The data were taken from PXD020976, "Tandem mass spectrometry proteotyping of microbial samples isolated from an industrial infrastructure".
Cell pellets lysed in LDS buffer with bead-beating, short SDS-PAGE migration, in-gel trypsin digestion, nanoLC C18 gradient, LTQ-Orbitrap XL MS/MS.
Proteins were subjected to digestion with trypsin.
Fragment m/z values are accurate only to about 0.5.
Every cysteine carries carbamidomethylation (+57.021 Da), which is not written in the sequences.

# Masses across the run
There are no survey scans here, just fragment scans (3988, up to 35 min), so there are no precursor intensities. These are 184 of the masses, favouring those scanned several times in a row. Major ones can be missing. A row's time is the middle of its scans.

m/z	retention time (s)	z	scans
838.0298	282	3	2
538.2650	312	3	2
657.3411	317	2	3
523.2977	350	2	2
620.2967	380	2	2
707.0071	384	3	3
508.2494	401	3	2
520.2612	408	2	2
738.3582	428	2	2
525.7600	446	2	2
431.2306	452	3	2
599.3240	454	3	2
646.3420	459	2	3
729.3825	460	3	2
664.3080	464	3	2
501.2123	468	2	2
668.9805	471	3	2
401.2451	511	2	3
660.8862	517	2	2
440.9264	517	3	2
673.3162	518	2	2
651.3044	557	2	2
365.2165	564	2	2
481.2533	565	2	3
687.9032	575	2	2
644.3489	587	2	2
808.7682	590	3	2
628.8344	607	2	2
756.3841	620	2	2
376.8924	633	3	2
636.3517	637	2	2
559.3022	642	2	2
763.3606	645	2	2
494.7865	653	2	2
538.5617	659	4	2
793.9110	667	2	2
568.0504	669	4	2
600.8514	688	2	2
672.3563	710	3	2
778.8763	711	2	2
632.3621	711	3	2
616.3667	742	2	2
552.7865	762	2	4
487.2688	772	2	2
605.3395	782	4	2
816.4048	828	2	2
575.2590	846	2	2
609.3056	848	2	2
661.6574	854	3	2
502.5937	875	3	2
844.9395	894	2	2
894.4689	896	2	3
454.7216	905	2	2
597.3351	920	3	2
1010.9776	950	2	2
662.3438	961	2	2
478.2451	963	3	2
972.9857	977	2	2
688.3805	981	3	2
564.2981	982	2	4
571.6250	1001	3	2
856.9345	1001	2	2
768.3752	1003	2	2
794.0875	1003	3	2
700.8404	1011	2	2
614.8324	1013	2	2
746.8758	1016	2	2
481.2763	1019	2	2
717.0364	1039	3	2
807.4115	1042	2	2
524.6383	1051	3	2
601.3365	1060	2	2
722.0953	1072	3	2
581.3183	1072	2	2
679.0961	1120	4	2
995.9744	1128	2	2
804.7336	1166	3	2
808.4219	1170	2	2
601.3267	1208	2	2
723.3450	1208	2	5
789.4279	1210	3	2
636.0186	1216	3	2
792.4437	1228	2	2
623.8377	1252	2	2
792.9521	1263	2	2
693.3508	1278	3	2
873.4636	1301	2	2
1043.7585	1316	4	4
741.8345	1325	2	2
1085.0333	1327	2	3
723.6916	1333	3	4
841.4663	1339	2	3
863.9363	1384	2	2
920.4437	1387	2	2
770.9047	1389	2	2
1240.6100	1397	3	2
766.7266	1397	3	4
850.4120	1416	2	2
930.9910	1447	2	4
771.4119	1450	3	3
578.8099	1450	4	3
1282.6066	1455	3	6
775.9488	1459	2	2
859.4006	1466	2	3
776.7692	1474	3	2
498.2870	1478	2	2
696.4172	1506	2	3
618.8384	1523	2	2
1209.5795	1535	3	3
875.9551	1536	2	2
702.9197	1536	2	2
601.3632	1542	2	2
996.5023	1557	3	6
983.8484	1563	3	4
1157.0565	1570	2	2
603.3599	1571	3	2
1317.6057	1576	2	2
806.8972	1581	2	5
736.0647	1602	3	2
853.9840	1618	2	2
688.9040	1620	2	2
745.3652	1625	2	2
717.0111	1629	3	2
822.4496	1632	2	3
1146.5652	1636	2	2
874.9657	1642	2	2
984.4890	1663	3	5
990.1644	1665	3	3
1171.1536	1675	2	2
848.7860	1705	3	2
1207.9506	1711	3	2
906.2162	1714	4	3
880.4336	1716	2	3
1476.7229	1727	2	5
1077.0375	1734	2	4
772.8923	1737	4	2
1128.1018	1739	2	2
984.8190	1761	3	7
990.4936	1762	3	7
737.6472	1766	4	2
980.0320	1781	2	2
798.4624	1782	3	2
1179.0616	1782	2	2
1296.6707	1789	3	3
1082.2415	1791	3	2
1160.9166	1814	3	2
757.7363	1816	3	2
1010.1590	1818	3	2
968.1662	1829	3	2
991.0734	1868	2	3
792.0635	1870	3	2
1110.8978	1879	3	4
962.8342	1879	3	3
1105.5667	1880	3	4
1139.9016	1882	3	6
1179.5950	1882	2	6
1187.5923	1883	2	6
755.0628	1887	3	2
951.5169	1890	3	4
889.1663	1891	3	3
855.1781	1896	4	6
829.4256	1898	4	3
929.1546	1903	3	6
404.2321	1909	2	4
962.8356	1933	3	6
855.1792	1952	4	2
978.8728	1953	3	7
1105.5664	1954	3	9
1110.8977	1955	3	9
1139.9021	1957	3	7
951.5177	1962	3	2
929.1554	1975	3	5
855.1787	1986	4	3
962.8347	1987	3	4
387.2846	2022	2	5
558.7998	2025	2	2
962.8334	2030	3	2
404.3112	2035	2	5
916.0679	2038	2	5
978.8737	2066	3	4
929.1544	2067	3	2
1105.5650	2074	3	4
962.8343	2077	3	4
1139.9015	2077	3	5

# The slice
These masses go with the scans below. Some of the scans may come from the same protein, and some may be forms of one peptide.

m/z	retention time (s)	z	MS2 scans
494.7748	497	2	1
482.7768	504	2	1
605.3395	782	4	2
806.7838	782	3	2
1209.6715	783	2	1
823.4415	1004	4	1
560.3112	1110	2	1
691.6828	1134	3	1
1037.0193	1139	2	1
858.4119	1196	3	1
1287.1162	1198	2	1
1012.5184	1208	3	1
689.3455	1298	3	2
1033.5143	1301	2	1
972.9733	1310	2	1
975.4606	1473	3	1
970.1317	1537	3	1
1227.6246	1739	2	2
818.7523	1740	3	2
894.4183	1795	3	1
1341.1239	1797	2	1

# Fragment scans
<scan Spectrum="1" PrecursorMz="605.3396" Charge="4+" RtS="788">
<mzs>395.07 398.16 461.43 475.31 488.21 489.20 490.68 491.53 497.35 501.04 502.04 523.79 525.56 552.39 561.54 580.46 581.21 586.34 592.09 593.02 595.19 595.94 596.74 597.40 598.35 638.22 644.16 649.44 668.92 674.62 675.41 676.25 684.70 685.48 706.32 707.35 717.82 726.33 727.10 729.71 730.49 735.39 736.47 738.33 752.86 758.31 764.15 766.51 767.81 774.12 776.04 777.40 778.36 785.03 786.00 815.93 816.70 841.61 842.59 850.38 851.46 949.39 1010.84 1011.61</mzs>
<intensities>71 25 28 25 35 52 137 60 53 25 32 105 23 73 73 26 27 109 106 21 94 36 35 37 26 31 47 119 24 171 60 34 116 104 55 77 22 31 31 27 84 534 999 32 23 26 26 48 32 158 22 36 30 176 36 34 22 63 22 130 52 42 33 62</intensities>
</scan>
Candidates: {"VLGKPIELVTADHQNKADIAASK": "firm"}
From: ABC transporter substrate-binding protein (DEE74_25685, A0A2P4RG37, Ralstonia pickettii)
What each peak is:
* 736.47 = y21 3+
* 735.39 = y14 2+
* 785.03 = y15 2+
* 674.62 = y19 3+
* 774.12 = y22 3+
* 490.68 = y14 3+
* 850.38 = b8
* 649.44 = y12 2+
* 684.70 = y13 2+
* 586.34 = y6-H2O
* 592.09 = y11 2+
* 851.46 = b8 isotope
* 398.16 = b4

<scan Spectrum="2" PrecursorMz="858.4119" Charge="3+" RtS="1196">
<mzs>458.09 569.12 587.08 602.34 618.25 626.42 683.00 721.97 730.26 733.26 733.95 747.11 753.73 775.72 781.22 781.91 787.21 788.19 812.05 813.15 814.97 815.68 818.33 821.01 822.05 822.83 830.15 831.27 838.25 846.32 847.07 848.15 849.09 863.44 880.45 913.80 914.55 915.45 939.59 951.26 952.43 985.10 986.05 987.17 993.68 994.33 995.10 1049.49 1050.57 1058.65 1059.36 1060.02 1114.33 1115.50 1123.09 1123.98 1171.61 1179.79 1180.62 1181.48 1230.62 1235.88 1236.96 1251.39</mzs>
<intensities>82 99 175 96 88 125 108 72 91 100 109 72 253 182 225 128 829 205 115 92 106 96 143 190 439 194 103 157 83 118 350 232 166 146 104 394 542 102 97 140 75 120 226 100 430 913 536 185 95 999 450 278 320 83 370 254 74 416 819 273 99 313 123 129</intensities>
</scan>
Candidates: {"LTNEECTPYTIHYAYDTVALAK": "firm"}
From: ABC transporter substrate-binding protein (DEE74_25685, A0A2P4RG37, Ralstonia pickettii)
What each peak is:
* 1058.65 = y18 2+
* 994.33 = y17 2+
* 787.21 = y20 3+
* 1179.79 = y20 2+
* 913.80 = y16 2+
* 1123.09 = y19 2+
* 1114.33 = y10
* 821.01 = y21 3+
* 587.08 = b5
* 831.27 = b7-NH3
* 863.44 = y15 2+ or y8-NH3
* 626.42 = y11 2+
* 812.05 = b13 2+
* 683.00 = y12 2+
* 814.97 = y14 2+
* 880.45 = y8
* 733.26 = y13 2+
* 1230.62 = y21 2+
* 602.34 = y6
* 730.26 = b12 2+ or b6-NH3
* 1115.50 = y10 isotope
* 458.09 = b4
* 747.11 = b6

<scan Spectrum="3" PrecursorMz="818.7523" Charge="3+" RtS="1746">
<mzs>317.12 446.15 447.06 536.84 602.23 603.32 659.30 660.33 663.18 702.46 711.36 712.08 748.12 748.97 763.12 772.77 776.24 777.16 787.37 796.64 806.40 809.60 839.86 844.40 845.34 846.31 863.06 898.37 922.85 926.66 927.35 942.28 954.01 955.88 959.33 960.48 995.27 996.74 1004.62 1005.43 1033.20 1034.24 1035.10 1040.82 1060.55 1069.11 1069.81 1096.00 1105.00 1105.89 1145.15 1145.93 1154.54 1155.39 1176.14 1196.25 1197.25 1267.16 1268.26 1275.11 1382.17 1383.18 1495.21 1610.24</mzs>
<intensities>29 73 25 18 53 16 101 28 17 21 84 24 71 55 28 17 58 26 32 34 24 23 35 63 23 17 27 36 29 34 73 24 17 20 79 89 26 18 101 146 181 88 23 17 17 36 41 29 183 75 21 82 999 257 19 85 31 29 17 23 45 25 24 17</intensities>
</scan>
Candidates: {"IGYITDLSGLYADIDGQGGVEAVK": "firm"}
From: ABC transporter substrate-binding protein (DEE74_25685, A0A2P4RG37, Ralstonia pickettii)
What each peak is:
* 1154.54 = b23 2+
* 1105.00 = b22 2+
* 1033.20 = b10
* 1005.43 = a10 or b20 2+
* 659.30 = y7
* 1004.62 = y20 2+
* 1034.24 = b10 isotope
* 1196.25 = b11
* 711.36 = y14 2+
* 1145.93 = b23-H2O 2+ or b23-NH3 2+
* 959.33 = y10
* 446.15 = y4
* 844.40 = y9
* 776.24 = b7
* 602.23 = y6
* 898.37 = b17 2+
* 839.86 = y17 2+
* 1197.25 = b11 isotope
* 1096.00 = b22-H2O 2+
* 317.12 = y3
* 660.33 = y7 isotope
* 777.16 = b7 isotope
* 942.28 = y10-NH3
* 663.18 = b6
* 603.32 = y6 isotope

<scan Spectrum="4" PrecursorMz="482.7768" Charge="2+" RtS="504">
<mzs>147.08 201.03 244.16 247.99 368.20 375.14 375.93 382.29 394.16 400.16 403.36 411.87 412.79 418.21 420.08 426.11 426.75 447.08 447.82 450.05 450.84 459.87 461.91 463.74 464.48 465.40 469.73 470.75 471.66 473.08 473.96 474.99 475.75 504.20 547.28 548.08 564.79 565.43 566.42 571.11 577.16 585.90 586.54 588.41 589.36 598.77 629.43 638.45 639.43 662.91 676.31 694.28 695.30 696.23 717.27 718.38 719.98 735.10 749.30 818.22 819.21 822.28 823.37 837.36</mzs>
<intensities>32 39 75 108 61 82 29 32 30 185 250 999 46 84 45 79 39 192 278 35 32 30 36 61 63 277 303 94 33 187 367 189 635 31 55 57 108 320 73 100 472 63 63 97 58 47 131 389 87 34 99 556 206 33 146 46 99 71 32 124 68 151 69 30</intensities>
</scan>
Candidates: {"AAKEFGITK": "firm"}
From: ABC transporter substrate-binding protein (DEE74_25685, A0A2P4RG37, Ralstonia pickettii)
What each peak is:
* 411.87 = y7 2+
* 694.28 = y6
* 473.96 = prec-H2O 2+
* 565.43 = y5
* 695.30 = y6 isotope
* 447.08 = y8 2+
* 400.16 = b4
* 822.28 = y7
* 717.27 = b7
* 818.22 = b8
* 247.99 = y2
* 676.31 = y6-H2O
* 418.21 = y4
* 566.42 = y5 isotope
* 823.37 = y7 isotope
* 819.21 = b8 isotope
* 718.38 = b7 isotope
* 147.08 = y1

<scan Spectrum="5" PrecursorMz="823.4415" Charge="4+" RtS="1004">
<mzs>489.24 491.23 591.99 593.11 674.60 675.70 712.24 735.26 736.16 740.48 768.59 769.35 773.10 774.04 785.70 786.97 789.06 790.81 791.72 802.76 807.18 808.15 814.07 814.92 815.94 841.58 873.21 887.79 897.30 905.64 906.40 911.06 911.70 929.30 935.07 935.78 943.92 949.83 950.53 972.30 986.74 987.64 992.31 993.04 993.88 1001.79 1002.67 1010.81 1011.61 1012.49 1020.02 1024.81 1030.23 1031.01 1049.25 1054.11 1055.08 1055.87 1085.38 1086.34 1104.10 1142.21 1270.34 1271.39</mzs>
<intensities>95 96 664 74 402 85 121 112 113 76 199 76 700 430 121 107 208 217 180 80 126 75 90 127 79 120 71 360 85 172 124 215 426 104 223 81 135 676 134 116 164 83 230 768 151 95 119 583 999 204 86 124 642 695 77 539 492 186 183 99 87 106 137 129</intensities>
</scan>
Candidates: {"MAIEDAGGKVLGKPIELVTADHQNKADIAASK": "firm"}
From: ABC transporter substrate-binding protein (DEE74_25685, A0A2P4RG37, Ralstonia pickettii)
What each peak is:
* 949.83 = y28 3+
* 591.99 = y11 2+
* 1030.23 = y30 3+
* 1010.81 = y19 2+
* 1054.11 = y31 3+
* 911.70 = b18 2+
* 674.60 = y19 3+
* 887.79 = y26 3+
* 935.07 = b27 3+
* 1085.38 = b11
* 841.58 = y16 2+
* 972.30 = b10
* 1086.34 = b11 isotope
* 489.24 = y5
* 1049.25 = b31 3+

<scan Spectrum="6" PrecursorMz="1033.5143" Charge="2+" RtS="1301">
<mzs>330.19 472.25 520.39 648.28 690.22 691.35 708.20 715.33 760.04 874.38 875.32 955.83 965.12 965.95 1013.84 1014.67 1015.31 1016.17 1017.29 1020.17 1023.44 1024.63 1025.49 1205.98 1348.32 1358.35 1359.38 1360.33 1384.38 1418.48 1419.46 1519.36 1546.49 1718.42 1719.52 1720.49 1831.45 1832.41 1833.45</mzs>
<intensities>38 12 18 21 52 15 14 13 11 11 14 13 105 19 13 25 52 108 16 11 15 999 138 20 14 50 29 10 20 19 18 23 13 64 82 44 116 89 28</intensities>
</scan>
Candidates: {"HPLSASDFSSYLLQAQSSK": "good"}
From: ABC transporter substrate-binding protein (DEE74_25685, A0A2P4RG37, Ralstonia pickettii)
What each peak is:
* 1024.63 = prec-H2O 2+
* 1831.45 = y17
* 965.12 = y18 2+
* 1832.41 = y17 isotope
* 1719.52 = y16 isotope
* 1718.42 = y16
* 690.22 = b7-H2O
* 1358.35 = y12
* 330.19 = b3-H2O
* 1359.38 = y12 isotope
* 648.28 = y6
* 1418.48 = b13
* 1419.46 = b13 isotope
* 691.35 = b7-H2O isotope
* 1546.49 = b14

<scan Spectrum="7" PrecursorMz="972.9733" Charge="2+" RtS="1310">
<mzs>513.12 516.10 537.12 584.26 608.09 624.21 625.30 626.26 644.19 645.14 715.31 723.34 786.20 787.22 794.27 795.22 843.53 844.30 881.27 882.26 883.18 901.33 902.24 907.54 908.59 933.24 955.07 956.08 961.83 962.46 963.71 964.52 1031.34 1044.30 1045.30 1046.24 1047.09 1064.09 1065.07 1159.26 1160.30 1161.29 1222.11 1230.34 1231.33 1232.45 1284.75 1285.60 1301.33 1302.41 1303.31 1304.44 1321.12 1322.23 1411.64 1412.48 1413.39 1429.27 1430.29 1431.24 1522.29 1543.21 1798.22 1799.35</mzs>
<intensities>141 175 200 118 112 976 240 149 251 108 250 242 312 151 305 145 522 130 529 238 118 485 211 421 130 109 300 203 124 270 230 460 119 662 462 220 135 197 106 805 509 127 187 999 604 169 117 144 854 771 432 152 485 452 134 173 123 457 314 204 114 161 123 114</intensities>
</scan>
Candidates: {"MPSSLQAADYSAVSNYIK": "firm"}
From: ABC transporter substrate-binding protein (DEE74_25685, A0A2P4RG37, Ralstonia pickettii)
What each peak is:
* 1230.34 = y11
* 624.21 = y5
* 1301.33 = y12
* 1159.26 = y10
* 1302.41 = y12 isotope
* 1044.30 = y9
* 1231.33 = y11 isotope
* 881.27 = y8
* 1160.30 = y10 isotope
* 901.33 = b9
* 1045.30 = y9 isotope
* 1429.27 = y13
* 907.54 = y17 2+
* 1430.29 = y13 isotope
* 786.20 = b8
* 794.27 = y7
* 644.19 = b6
* 715.31 = b7 or y13 2+
* 723.34 = y6
* 625.30 = y5 isotope
* 882.26 = y8 isotope
* 963.71 = prec-H2O 2+
* 902.24 = b9 isotope
* 537.12 = y4
* 1064.09 = b10
* 1222.11 = b12
* 516.10 = b5
* 1412.48 = y13-NH3
* 787.22 = b8 isotope
* 795.22 = y7 isotope
* 1413.39 = y13-NH3 isotope
* 1522.29 = b15
* 645.14 = b6 isotope
* 1065.07 = b10 isotope

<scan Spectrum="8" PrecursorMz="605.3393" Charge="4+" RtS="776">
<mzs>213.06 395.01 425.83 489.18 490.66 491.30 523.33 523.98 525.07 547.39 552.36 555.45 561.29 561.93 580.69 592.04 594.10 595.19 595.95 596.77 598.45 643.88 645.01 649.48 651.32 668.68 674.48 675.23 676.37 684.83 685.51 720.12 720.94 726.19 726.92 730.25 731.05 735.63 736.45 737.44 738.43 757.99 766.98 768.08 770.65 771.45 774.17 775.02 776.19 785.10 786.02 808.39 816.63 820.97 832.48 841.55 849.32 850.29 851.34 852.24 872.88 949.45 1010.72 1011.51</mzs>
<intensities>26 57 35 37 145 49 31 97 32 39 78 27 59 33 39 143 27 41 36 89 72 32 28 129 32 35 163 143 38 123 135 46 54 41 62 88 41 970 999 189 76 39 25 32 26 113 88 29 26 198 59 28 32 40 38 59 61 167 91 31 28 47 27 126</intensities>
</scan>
Same precursor as scan 1 and at about the same time. The peaks in common include that scan's y11 2+, y12 2+, y13 2+, y14 2+, y14 3+, y15 2+, y19 3+ and y21 3+.
Candidates: {"VLGKPIELVTADHQNKADIAASK": "firm"}
From: ABC transporter substrate-binding protein (DEE74_25685, A0A2P4RG37, Ralstonia pickettii)
What each peak is:
* 736.45 = y21 3+
* 735.63 = y14 2+
* 785.10 = y15 2+
* 850.29 = b8
* 674.48 = y19 3+
* 490.66 = y14 3+
* 675.23 = y7
* 592.04 = y11 2+
* 649.48 = y12 2+
* 1011.51 = y19 2+
* 684.83 = y13 2+
* 851.34 = b8 isotope
* 841.55 = y16 2+
* 949.45 = b9
* 676.37 = y7 isotope
* 489.18 = y5
* 808.39 = b15 2+
* 213.06 = b2

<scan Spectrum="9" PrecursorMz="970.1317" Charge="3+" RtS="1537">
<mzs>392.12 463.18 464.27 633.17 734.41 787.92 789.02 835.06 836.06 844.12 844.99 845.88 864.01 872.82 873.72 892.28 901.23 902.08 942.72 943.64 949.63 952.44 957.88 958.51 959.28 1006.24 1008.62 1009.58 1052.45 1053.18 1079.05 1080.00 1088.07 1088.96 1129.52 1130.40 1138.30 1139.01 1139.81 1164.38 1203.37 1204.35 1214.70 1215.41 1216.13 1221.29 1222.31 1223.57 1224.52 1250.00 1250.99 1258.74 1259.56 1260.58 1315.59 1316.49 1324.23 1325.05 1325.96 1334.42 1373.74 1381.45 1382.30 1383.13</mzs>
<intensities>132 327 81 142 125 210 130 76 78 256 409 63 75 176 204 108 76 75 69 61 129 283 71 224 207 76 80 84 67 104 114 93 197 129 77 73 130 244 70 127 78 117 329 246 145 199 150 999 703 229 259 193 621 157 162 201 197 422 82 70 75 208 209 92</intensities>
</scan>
Candidates: {"AREWMDQQGLDMLLGGTNSATGLAMNK": "firm"}
From: ABC transporter substrate-binding protein (DEE74_25685, A0A2P4RG37, Ralstonia pickettii)
What each peak is:
* 1223.57 = b23 2+
* 1259.56 = b24 2+
* 1325.05 = b25 2+
* 1214.70 = b23-H2O 2+
* 463.18 = y4
* 1215.41 = b10
* 1139.01 = b21 2+
* 1250.00 = b24-H2O 2+
* 787.92 = b13 2+
* 1381.45 = b26 2+
* 1221.29 = y13
* 1088.07 = b20 2+
* 872.82 = b15 2+
* 1315.59 = b25-H2O 2+
* 1222.31 = y13 isotope
* 633.17 = y6
* 392.12 = y3
* 1164.38 = y12
* 734.41 = y7
* 1079.05 = b20-H2O 2+
* 892.28 = y9
* 464.27 = y4 isotope
* 1203.37 = y13-H2O
* 1129.52 = b21-H2O 2+
* 901.23 = b16 2+
* 1006.24 = y10
* 864.01 = b15-H2O 2+
* 1334.42 = y14
* 1052.45 = b19 2+

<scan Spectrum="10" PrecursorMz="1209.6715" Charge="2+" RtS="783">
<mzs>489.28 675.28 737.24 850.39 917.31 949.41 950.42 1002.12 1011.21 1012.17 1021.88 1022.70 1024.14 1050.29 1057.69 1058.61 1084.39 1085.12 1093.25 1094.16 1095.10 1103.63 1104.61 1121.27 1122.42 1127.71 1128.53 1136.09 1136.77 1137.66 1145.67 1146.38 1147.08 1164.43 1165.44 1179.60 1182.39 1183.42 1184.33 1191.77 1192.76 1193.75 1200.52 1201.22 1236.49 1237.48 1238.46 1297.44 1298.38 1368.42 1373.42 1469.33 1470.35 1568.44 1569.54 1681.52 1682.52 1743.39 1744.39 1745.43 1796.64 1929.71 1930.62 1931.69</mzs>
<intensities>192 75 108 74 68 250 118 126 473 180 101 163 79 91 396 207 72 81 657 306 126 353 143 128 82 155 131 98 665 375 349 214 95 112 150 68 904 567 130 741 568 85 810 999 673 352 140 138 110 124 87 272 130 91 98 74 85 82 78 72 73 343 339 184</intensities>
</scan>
Same neutral mass as scan 8, at another charge and at about the same time. Recurring here: that scan's b8, b9, y5, y7 and y19 2+.
Candidates: {"VLGKPIELVTADHQNKADIAASK": "firm"}
From: ABC transporter substrate-binding protein (DEE74_25685, A0A2P4RG37, Ralstonia pickettii)
What each peak is:
* 1182.39 = y11
* 1200.52 = prec-H2O 2+
* 1236.49 = b12
* 1136.77 = b22 2+
* 1093.25 = b21 2+
* 1183.42 = y11 isotope
* 1011.21 = y19 2+
* 1057.69 = b20 2+
* 1103.63 = y21 2+
* 1237.48 = b12 isotope
* 1929.71 = b18
* 1930.62 = b18 isotope
* 1469.33 = y14
* 949.41 = b9
* 489.28 = y5
* 1165.44 = y11-NH3
* 1297.44 = y12
* 1470.35 = y14 isotope
* 1121.27 = b11
* 1368.42 = y13
* 950.42 = b9 isotope
* 1164.43 = y11-H2O
* 1298.38 = y12 isotope
* 737.24 = b7
* 1021.88 = b19 2+
* 1569.54 = y15 isotope
* 1568.44 = y15
* 1050.29 = b10
* 1373.42 = b13
* 1682.52 = y16 isotope
* 1122.42 = b11 isotope
* 675.28 = y7
* 850.39 = b8
* 1681.52 = y16
* 1796.64 = b17-H2O
* 917.31 = y9

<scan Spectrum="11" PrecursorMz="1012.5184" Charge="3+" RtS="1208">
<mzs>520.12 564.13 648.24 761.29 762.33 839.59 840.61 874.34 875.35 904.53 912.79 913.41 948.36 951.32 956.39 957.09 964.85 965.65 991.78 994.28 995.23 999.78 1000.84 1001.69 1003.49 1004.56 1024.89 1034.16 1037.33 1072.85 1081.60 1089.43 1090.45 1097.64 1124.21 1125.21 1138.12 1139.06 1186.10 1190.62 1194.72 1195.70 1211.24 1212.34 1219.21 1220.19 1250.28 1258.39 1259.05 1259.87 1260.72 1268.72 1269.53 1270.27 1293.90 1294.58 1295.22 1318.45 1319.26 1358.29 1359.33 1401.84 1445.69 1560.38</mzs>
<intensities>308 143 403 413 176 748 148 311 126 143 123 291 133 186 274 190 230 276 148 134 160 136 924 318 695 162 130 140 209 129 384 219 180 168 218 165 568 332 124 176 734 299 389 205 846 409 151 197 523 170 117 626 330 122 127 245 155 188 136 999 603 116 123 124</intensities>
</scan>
Candidates: {"ANGGTVVGSVKHPLSASDFSSYLLQAQSSK": "firm"}
From: ABC transporter substrate-binding protein (DEE74_25685, A0A2P4RG37, Ralstonia pickettii)
What each peak is:
* 1358.29 = b27 2+
* 1219.21 = y23 2+
* 839.59 = b18 2+ or b25 3+
* 1194.72 = b24 2+
* 1268.72 = y24 2+
* 1138.12 = b23 2+
* 1259.05 = b25 2+
* 761.29 = y7
* 648.24 = y6
* 1081.60 = b22 2+
* 874.34 = y8
* 520.12 = y5
* 1294.58 = b26 2+
* 964.85 = y18 2+
* 1089.43 = b12-H2O
* 1037.33 = y9
* 1318.45 = y25 2+
* 762.33 = y7 isotope
* 1190.62 = y22 2+
* 1097.64 = y20 2+
* 999.78 = b21 2+
* 875.35 = y8 isotope
* 912.79 = b19 2+ or y26 3+
* 1401.84 = b28 2+

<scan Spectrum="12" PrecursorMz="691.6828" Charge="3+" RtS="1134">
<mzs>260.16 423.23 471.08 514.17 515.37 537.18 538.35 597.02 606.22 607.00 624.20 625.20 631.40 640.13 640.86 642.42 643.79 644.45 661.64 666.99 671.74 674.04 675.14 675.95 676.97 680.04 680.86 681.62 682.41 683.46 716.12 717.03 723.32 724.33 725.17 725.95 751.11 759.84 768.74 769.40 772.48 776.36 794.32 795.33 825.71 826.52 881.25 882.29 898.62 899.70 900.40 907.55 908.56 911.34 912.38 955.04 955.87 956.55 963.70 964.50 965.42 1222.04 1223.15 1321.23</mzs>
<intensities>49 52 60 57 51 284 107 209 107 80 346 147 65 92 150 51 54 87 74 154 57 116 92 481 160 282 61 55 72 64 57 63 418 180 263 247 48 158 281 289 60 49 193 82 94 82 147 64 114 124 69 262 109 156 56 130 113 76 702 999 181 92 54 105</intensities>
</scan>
Against scan 7, this peptide measures about 128.09 Da heavier. Recurring here: that scan's y4, y5, y6, y7 and y8.
Candidates: {"KMPSSLQAADYSAVSNYIK": "firm"}
From: ABC transporter substrate-binding protein (DEE74_25685, A0A2P4RG37, Ralstonia pickettii)
What each peak is:
* 963.70 = b18 2+
* 675.95 = b13 2+
* 723.32 = y6
* 624.20 = y5
* 537.18 = y4
* 768.74 = b15 2+
* 725.17 = b14 2+
* 907.55 = y17 2+ or b17 2+
* 597.02 = b11 2+
* 794.32 = y7
* 724.33 = y6 isotope
* 759.84 = b15-H2O 2+
* 881.25 = y8
* 625.20 = y5 isotope
* 955.04 = b18-H2O 2+
* 538.35 = y4 isotope
* 606.22 = y5-H2O
* 825.71 = b16 2+
* 640.13 = b12 2+
* 795.33 = y7 isotope
* 882.29 = y8 isotope
* 423.23 = y3
* 776.36 = y7-H2O

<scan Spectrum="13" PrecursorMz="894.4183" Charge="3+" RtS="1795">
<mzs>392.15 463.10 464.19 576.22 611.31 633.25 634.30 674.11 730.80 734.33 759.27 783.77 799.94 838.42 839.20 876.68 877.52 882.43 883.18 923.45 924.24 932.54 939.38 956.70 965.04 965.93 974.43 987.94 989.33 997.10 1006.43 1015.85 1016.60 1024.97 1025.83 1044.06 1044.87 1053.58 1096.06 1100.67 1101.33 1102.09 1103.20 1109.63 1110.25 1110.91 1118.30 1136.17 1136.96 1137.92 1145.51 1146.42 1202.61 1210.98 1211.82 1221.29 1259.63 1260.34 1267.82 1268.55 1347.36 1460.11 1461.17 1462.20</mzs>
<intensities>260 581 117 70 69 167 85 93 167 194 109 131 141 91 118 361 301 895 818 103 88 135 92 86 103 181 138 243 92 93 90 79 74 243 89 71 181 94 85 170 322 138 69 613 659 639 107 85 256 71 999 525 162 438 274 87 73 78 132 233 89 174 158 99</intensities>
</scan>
Against scan 9, the neutral mass is about 227.14 Da lighter. Shared peaks include scan 9's y3, y4, y6, y7 and y10. Moved by the same mass, divided by the ion's charge: scan 9's b15 2+ to 759.27 (b13 2+ here), b20 2+ to 974.43 (b18 2+ here), b21 2+ to 1024.97 (b19 2+ here), b23 2+ to 1110.25 (b21 2+ here), b24 2+ to 1145.51 (b22 2+ here).
Candidates: {"EWMDQQGLDMLLGGTNSATGLAMNK": "firm"}
From: ABC transporter substrate-binding protein (DEE74_25685, A0A2P4RG37, Ralstonia pickettii)
What each peak is:
* 1145.51 = b22 2+
* 1110.25 = b21 2+
* 463.10 = y4
* 1210.98 = b23 2+
* 392.15 = y3
* 1024.97 = b19 2+
* 734.33 = y7
* 633.25 = y6
* 730.80 = b12 2+
* 974.43 = b18 2+
* 932.54 = y19 2+
* 464.19 = y4 isotope
* 759.27 = b13 2+
* 1118.30 = y22 2+
* 923.45 = y19-H2O 2+
* 1053.58 = b20 2+
* 939.38 = b17 2+
* 838.42 = b15 2+ or y17-H2O 2+
* 1006.43 = y10
* 1347.36 = b11
* 634.30 = y6 isotope
* 1015.85 = b19-H2O 2+
* 576.22 = y5
* 611.31 = y13 2+

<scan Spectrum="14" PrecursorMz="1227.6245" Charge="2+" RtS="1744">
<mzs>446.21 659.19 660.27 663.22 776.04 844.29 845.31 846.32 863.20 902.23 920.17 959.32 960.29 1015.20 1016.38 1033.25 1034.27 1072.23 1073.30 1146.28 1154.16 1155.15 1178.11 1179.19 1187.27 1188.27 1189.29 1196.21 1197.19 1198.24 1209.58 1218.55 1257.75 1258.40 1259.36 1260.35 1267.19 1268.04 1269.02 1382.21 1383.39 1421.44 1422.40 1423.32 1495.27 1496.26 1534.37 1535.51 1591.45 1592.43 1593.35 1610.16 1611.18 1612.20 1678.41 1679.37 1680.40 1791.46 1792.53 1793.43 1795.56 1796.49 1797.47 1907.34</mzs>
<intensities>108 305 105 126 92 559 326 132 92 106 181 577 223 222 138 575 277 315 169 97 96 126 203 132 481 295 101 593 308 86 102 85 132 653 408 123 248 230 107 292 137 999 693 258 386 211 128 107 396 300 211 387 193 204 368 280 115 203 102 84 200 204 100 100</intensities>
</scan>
Same neutral mass as scan 3, at another charge and at about the same time. The peaks in common include scan 3's b6, b7, b10, b11, y4, y7, y9 and y10.
Candidates: {"IGYITDLSGLYADIDGQGGVEAVK": "firm"}
From: ABC transporter substrate-binding protein (DEE74_25685, A0A2P4RG37, Ralstonia pickettii)
What each peak is:
* 1421.44 = y14
* 1422.40 = y14 isotope
* 1258.40 = y13
* 1196.21 = b11
* 959.32 = y10
* 1033.25 = b10
* 844.29 = y9
* 1187.27 = y12
* 1259.36 = y13 isotope
* 1591.45 = y16
* 1495.27 = b14
* 1678.41 = y17
* 845.31 = y9 isotope
* 1072.23 = y11
* 1197.19 = b11 isotope
* 659.19 = y7
* 1592.43 = y16 isotope
* 1188.27 = y12 isotope
* 1382.21 = b13
* 1679.37 = y17 isotope
* 1034.27 = b10 isotope
* 1267.19 = b12
* 1268.04 = b12 isotope
* 960.29 = y10 isotope
* 1015.20 = b10-H2O
* 1496.26 = b14 isotope
* 1796.49 = b17 isotope
* 1178.11 = b11-H2O
* 1791.46 = y18
* 1795.56 = b17
* 920.17 = b9
* 1073.30 = y11 isotope
* 1016.38 = b10-H2O isotope
* 1383.39 = b13 isotope
* 1179.19 = b11-H2O isotope
* 1534.37 = y15
* 663.22 = b6
* 446.21 = y4
* 1535.51 = y15 isotope
* 902.23 = b9-H2O
* 660.27 = y7 isotope
* 1792.53 = y18 isotope
* 776.04 = b7
* 863.20 = b8
* 1218.55 = prec-H2O 2+

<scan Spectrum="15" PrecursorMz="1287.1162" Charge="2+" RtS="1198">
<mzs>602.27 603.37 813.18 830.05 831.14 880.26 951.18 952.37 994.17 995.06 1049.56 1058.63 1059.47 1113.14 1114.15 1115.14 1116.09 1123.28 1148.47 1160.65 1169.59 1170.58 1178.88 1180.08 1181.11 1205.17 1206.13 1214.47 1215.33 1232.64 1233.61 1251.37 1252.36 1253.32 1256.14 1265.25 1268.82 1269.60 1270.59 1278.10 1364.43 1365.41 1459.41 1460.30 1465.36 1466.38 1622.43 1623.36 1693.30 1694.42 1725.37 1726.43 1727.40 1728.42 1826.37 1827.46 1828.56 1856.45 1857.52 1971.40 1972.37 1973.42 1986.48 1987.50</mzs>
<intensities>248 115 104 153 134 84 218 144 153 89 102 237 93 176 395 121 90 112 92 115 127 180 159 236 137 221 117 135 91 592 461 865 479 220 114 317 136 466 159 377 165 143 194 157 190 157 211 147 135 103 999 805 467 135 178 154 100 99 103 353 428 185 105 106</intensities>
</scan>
The same neutral mass as scan 2, at another charge and at about the same time. The peaks in common include scan 2's y6, y8, y10 and y20 2+.
Candidates: {"LTNEECTPYTIHYAYDTVALAK": "firm"}
From: ABC transporter substrate-binding protein (DEE74_25685, A0A2P4RG37, Ralstonia pickettii)
What each peak is:
* 1251.37 = y11
* 1252.36 = y11 isotope
* 1972.37 = b16 isotope
* 1114.15 = y10
* 1278.10 = prec-H2O 2+
* 1971.40 = b16
* 602.27 = y6
* 1180.08 = y20 2+
* 951.18 = y9
* 1622.43 = b13
* 1459.41 = b12
* 1465.36 = y13
* 1364.43 = y12
* 1466.38 = y13 isotope
* 1460.30 = b12 isotope
* 830.05 = b7-H2O
* 1623.36 = b13 isotope
* 952.37 = y9 isotope
* 1365.41 = y12 isotope
* 1693.30 = b14
* 1115.14 = y10 isotope
* 603.37 = y6 isotope
* 1987.50 = y17 isotope
* 1986.48 = y17
* 1857.52 = b15 isotope
* 1694.42 = b14 isotope
* 1856.45 = b15
* 880.26 = y8

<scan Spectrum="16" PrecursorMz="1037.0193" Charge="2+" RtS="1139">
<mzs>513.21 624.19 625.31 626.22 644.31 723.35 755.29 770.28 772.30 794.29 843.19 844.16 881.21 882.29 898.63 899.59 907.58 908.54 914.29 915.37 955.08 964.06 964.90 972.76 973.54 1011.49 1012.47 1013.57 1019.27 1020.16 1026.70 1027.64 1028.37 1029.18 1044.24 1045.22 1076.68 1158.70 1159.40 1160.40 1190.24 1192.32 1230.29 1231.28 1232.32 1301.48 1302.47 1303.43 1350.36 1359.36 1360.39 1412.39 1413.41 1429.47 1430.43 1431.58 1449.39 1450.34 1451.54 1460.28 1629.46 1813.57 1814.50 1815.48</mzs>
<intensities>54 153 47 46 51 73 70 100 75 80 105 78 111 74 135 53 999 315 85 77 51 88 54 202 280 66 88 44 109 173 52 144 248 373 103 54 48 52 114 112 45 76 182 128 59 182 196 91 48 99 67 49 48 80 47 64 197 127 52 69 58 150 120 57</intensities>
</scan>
Same neutral mass as scan 12, in a different charge state and at about the same time. Shared peaks include that scan's y5, y6, y7 and y8.
Candidates: {"KMPSSLQAADYSAVSNYIK": "firm"}
From: ABC transporter substrate-binding protein (DEE74_25685, A0A2P4RG37, Ralstonia pickettii)
What each peak is:
* 907.58 = y17 2+ or b17 2+
* 1029.18 = b10
* 972.76 = y18 2+
* 1449.39 = b14
* 1301.48 = y12
* 1230.29 = y11
* 624.19 = y5
* 1813.57 = y17 or b17
* 1027.64 = prec-H2O 2+
* 1231.28 = y11 isotope
* 1450.34 = b14 isotope
* 1159.40 = y10
* 881.21 = y8
* 843.19 = b8
* 1044.24 = y9
* 914.29 = b9
* 794.29 = y7
* 1429.47 = y13
* 1192.32 = b11
* 772.30 = b7
* 882.29 = y8 isotope
* 723.35 = y6
* 755.29 = b7-NH3
* 1431.58 = b14-H2O
* 1629.46 = y15
* 1045.22 = y9 isotope
* 644.31 = b6
* 1412.39 = y13-NH3
* 1413.41 = y13-NH3 isotope
* 1350.36 = b13
* 625.31 = y5 isotope
* 1430.43 = y13 isotope

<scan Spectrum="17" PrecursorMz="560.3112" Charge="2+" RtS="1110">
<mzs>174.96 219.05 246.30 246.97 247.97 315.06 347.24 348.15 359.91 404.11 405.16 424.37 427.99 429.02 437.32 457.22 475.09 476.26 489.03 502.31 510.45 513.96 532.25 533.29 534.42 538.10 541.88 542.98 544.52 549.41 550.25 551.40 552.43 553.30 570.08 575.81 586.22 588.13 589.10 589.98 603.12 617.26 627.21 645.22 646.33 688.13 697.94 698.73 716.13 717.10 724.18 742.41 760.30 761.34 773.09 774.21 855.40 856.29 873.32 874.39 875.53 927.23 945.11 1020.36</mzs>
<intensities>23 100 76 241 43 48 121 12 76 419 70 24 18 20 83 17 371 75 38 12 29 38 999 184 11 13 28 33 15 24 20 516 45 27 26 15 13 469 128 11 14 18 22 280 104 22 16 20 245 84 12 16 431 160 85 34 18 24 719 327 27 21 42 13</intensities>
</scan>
Candidates: {"VFIDIGAGTAR": "firm"}
From: ABC transporter substrate-binding protein (DEE74_25685, A0A2P4RG37, Ralstonia pickettii)
What each peak is:
* 532.25 = y6
* 873.32 = y9
* 551.40 = prec-H2O 2+
* 588.13 = b5
* 760.30 = y8
* 404.11 = y4
* 475.09 = y5 or b4
* 645.22 = y7 or b6
* 716.13 = b7
* 246.97 = b2
* 533.29 = y6 isotope
* 761.34 = y8 isotope
* 589.10 = b5 isotope
* 347.24 = y3
* 219.05 = a2
* 773.09 = b8
* 717.10 = b7 isotope
* 437.32 = y9 2+
* 359.91 = b3
* 405.16 = y4 isotope
* 774.21 = b8 isotope
* 570.08 = b5-H2O
* 174.96 = y1
* 927.23 = b10-H2O

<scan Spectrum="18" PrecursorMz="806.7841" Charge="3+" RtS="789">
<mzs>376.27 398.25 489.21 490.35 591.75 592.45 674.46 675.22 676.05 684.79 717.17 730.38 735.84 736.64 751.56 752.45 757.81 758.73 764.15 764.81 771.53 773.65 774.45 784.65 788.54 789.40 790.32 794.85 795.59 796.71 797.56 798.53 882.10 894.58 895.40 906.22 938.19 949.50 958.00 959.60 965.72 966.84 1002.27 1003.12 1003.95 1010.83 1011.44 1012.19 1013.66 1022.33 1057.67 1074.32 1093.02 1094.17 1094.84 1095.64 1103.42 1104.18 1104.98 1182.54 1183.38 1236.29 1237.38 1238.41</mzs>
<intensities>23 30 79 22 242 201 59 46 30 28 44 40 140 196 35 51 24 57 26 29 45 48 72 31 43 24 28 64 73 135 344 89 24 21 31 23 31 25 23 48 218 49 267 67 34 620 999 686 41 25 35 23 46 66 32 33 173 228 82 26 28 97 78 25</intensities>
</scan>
Same neutral mass as scan 1, at another charge and at about the same time. Shared peaks include that scan's b4, y11 2+ and y14 2+.
Candidates: {"VLGKPIELVTADHQNKADIAASK": "firm"}
From: ABC transporter substrate-binding protein (DEE74_25685, A0A2P4RG37, Ralstonia pickettii)
What each peak is:
* 1011.44 = y19 2+
* 1002.27 = y19-H2O 2+
* 591.75 = y11 2+
* 965.72 = b18 2+
* 1103.42 = y21 2+
* 735.84 = y14 2+
* 489.21 = y5
* 1057.67 = b20 2+
* 751.56 = b14 2+
* 398.25 = b4
* 1182.54 = y11
* 949.50 = b9
* 376.27 = y4
* 490.35 = y5 isotope

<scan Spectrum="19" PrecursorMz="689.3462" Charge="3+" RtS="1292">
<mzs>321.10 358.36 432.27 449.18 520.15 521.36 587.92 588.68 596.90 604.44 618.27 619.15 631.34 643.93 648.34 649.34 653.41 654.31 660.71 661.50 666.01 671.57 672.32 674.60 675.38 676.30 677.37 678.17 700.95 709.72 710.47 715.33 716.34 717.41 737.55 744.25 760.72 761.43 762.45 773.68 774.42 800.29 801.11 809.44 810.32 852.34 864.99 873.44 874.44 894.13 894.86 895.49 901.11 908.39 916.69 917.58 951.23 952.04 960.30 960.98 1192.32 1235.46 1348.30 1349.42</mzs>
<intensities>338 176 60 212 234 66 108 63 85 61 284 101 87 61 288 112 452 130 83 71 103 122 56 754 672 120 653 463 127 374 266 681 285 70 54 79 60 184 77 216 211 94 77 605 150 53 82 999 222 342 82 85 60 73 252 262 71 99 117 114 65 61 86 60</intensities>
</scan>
Against scan 11, the neutral mass is about 969.52 Da lighter. Recurring here: scan 11's y5, y6, y7 and y8. Shifted by that mass, divided by the ion's charge: that scan's b22 2+ to 596.90 (b11 2+ here), b23 2+ to 653.41 (b12 2+ here), b24 2+ to 709.72 (b13 2+ here), b26 2+ to 809.44 (b15 2+ here), b27 2+ to 873.44 (b16 2+ here).
Candidates: {"HPLSASDFSSYLLQAQSSK": "firm"}
From: ABC transporter substrate-binding protein (DEE74_25685, A0A2P4RG37, Ralstonia pickettii)
What each peak is:
* 873.44 = b16 2+
* 809.44 = b15 2+
* 653.41 = b12 2+
* 709.72 = b13 2+
* 321.10 = y3
* 648.34 = y6
* 916.69 = y17 2+ or b17 2+
* 520.15 = y5
* 874.44 = y8
* 773.68 = b14 2+
* 449.18 = y4
* 761.43 = y7
* 700.95 = b13-H2O 2+
* 960.30 = b18 2+
* 649.34 = y6 isotope
* 587.92 = b11-H2O 2+
* 631.34 = y6-NH3
* 596.90 = b11 2+
* 744.25 = y7-NH3
* 762.45 = y7 isotope
* 737.55 = y13 2+

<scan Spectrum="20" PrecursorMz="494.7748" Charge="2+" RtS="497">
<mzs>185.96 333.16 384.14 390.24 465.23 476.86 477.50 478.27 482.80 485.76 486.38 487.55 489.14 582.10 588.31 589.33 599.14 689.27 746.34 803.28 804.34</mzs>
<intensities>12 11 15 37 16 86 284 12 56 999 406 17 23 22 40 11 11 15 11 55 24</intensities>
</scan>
Candidates: {"ANGGTVVGSVK": "firm"}
From: ABC transporter substrate-binding protein (DEE74_25685, A0A2P4RG37, Ralstonia pickettii)
What each peak is:
* 485.76 = prec-H2O 2+
* 803.28 = y9
* 588.31 = y6
* 390.24 = y4
* 804.34 = y9 isotope
* 489.14 = y5
* 582.10 = b7-NH3
* 333.16 = y3
* 589.33 = y6 isotope

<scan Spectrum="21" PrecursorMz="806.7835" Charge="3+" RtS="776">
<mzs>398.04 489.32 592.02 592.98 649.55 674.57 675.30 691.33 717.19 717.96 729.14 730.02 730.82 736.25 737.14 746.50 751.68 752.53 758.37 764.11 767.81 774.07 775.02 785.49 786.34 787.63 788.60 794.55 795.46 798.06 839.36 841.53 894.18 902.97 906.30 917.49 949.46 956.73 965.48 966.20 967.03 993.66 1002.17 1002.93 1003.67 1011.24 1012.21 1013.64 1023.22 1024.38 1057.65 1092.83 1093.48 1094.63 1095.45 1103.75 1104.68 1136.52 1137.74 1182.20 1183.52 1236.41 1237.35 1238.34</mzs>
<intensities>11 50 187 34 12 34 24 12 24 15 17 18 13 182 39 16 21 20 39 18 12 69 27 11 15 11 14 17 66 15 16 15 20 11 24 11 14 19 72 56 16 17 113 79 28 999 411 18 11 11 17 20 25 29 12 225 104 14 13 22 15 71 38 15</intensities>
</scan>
Same neutral mass as scan 10, in a different charge state and at about the same time. Shared peaks include scan 10's b12, y7, y11, y19 2+ and y21 2+.
Candidates: {"VLGKPIELVTADHQNKADIAASK": "firm"}
From: ABC transporter substrate-binding protein (DEE74_25685, A0A2P4RG37, Ralstonia pickettii)
What each peak is:
* 1011.24 = y19 2+
* 1103.75 = y21 2+
* 592.02 = y11 2+
* 736.25 = y21 3+
* 1002.17 = y19-H2O 2+ or y19-NH3 2+
* 965.48 = b18 2+
* 1236.41 = b12
* 1237.35 = b12 isotope
* 675.30 = y7
* 1182.20 = y11

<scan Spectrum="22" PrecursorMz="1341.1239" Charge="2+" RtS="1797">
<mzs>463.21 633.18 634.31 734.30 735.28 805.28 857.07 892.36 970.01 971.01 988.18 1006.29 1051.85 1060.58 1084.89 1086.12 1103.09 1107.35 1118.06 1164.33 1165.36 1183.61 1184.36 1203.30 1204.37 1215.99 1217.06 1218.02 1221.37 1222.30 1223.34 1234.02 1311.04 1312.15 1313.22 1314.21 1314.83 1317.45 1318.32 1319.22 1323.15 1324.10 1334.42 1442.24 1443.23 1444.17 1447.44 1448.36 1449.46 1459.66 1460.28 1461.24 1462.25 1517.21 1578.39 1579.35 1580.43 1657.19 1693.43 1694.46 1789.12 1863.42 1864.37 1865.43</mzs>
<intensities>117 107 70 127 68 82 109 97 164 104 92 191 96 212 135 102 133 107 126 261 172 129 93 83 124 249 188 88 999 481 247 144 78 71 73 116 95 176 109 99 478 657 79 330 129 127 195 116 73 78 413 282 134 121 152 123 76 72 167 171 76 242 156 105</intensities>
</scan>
The same neutral mass as scan 13, at another charge and at about the same time. The peaks in common include scan 13's y6, y7, y10 and y22 2+.
Candidates: {"EWMDQQGLDMLLGGTNSATGLAMNK": "firm"}
From: ABC transporter substrate-binding protein (DEE74_25685, A0A2P4RG37, Ralstonia pickettii)
What each peak is:
* 1221.37 = y13
* 1222.30 = y13 isotope
* 1460.28 = b12
* 1442.24 = b12-H2O
* 1461.24 = b12 isotope
* 1164.33 = y12
* 1060.58 = y21 2+
* 1447.44 = y15
* 1006.29 = y10
* 1317.45 = y14-NH3
* 1165.36 = y12 isotope
* 1694.46 = y17 isotope
* 1693.43 = y17
* 970.01 = b8-H2O
* 1578.39 = y16
* 1234.02 = b10
* 1103.09 = b9
* 1443.23 = b12-H2O isotope
* 1183.61 = y23 2+
* 734.30 = y7
* 1118.06 = y22 2+
* 1204.37 = y13-NH3
* 1579.35 = y16 isotope
* 1517.21 = b13
* 1448.36 = y15 isotope
* 1318.32 = y14-NH3 isotope
* 857.07 = b7-H2O
* 1107.35 = y11
* 633.18 = y6
* 892.36 = y9
* 988.18 = b8
* 1203.30 = y13-H2O
* 805.28 = y8
* 1334.42 = y14
* 735.28 = y7 isotope

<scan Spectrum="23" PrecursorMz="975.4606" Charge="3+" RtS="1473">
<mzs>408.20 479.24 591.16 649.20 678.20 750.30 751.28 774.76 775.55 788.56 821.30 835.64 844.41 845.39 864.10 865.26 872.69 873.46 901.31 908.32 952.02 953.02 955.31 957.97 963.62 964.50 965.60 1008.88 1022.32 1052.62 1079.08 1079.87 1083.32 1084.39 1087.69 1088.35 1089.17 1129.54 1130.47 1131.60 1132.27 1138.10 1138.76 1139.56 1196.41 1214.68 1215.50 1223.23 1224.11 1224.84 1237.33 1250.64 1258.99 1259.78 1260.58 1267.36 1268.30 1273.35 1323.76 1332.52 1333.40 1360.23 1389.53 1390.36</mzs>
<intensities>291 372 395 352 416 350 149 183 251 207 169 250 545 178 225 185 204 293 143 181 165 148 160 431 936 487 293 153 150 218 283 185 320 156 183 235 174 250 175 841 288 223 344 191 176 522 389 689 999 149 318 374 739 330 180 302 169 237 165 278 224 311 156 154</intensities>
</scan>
Against scan 9, this peptide measures about 15.99 Da heavier. The peaks in common include scan 9's b16 2+, b19 2+, b20 2+ and b21 2+. Moved by the same mass, divided by the ion's charge: that scan's b26 2+ to 1389.53, y3 to 408.20, y4 to 479.24, y6 to 649.20, y7 to 750.30.
Candidates: {"AREWMDQQGLDMLLGGTNSATGLAM(ox)NK": "firm"}
From: ABC transporter substrate-binding protein (DEE74_25685, A0A2P4RG37, Ralstonia pickettii)
What each peak is:
* 1258.99 = b24 2+
* 844.41 = b14 2+
* 1214.68 = b23-H2O 2+
* 479.24 = y4
* 649.20 = y6
* 750.30 = y7
* 1138.76 = b21 2+
* 1237.33 = y13
* 408.20 = y3
* 1079.08 = b20-H2O 2+
* 1332.52 = b25 2+
* 1129.54 = b21-H2O 2+
* 1088.35 = b20 2+
* 1052.62 = b19 2+
* 908.32 = y9
* 821.30 = y8
* 1323.76 = b25-H2O 2+
* 952.02 = b17 2+ or y26 3+
* 1389.53 = b26 2+
* 1008.88 = b18 2+
* 1022.32 = y10
* 751.28 = y7 isotope
* 901.31 = b16 2+

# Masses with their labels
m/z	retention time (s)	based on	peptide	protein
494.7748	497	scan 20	ANGGTVVGSVK	ABC transporter substrate-binding protein (A0A2P4RG37)
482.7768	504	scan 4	AAKEFGITK	ABC transporter substrate-binding protein (A0A2P4RG37)
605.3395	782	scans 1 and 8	VLGKPIELVTADHQNKADIAASK	ABC transporter substrate-binding protein (A0A2P4RG37)
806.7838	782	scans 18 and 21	VLGKPIELVTADHQNKADIAASK	ABC transporter substrate-binding protein (A0A2P4RG37)
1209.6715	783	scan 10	VLGKPIELVTADHQNKADIAASK	ABC transporter substrate-binding protein (A0A2P4RG37)
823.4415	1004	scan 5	MAIEDAGGKVLGKPIELVTADHQNKADIAASK	ABC transporter substrate-binding protein (A0A2P4RG37)
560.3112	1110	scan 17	VFIDIGAGTAR	ABC transporter substrate-binding protein (A0A2P4RG37)
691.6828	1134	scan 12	KMPSSLQAADYSAVSNYIK	ABC transporter substrate-binding protein (A0A2P4RG37)
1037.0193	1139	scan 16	KMPSSLQAADYSAVSNYIK	ABC transporter substrate-binding protein (A0A2P4RG37)
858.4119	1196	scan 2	LTNEECTPYTIHYAYDTVALAK	ABC transporter substrate-binding protein (A0A2P4RG37)
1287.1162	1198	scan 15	LTNEECTPYTIHYAYDTVALAK	ABC transporter substrate-binding protein (A0A2P4RG37)
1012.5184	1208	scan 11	ANGGTVVGSVKHPLSASDFSSYLLQAQSSK	ABC transporter substrate-binding protein (A0A2P4RG37)
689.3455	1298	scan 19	HPLSASDFSSYLLQAQSSK	ABC transporter substrate-binding protein (A0A2P4RG37)
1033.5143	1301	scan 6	HPLSASDFSSYLLQAQSSK	ABC transporter substrate-binding protein (A0A2P4RG37)
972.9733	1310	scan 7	MPSSLQAADYSAVSNYIK	ABC transporter substrate-binding protein (A0A2P4RG37)
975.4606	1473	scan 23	AREWMDQQGLDMLLGGTNSATGLAM(ox)NK	ABC transporter substrate-binding protein (A0A2P4RG37)
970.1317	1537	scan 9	AREWMDQQGLDMLLGGTNSATGLAMNK	ABC transporter substrate-binding protein (A0A2P4RG37)
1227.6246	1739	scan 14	IGYITDLSGLYADIDGQGGVEAVK	ABC transporter substrate-binding protein (A0A2P4RG37)
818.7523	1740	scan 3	IGYITDLSGLYADIDGQGGVEAVK	ABC transporter substrate-binding protein (A0A2P4RG37)
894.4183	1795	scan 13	EWMDQQGLDMLLGGTNSATGLAMNK	ABC transporter substrate-binding protein (A0A2P4RG37)
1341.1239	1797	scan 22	EWMDQQGLDMLLGGTNSATGLAMNK	ABC transporter substrate-binding protein (A0A2P4RG37)

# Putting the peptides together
- Scans 1, 2, 3, 4, 5, 6, 7, 8, 9, 10, 11, 12, 13, 14, 15, 16, 17, 18, 19, 20, 21, 22 and 23: 13 peptides of ABC transporter substrate-binding protein (DEE74_25685, A0A2P4RG37, Ralstonia pickettii). These scans cover residues 33-115, 123-155, 192-221, 240-248 and 300-318 of its 402 residues.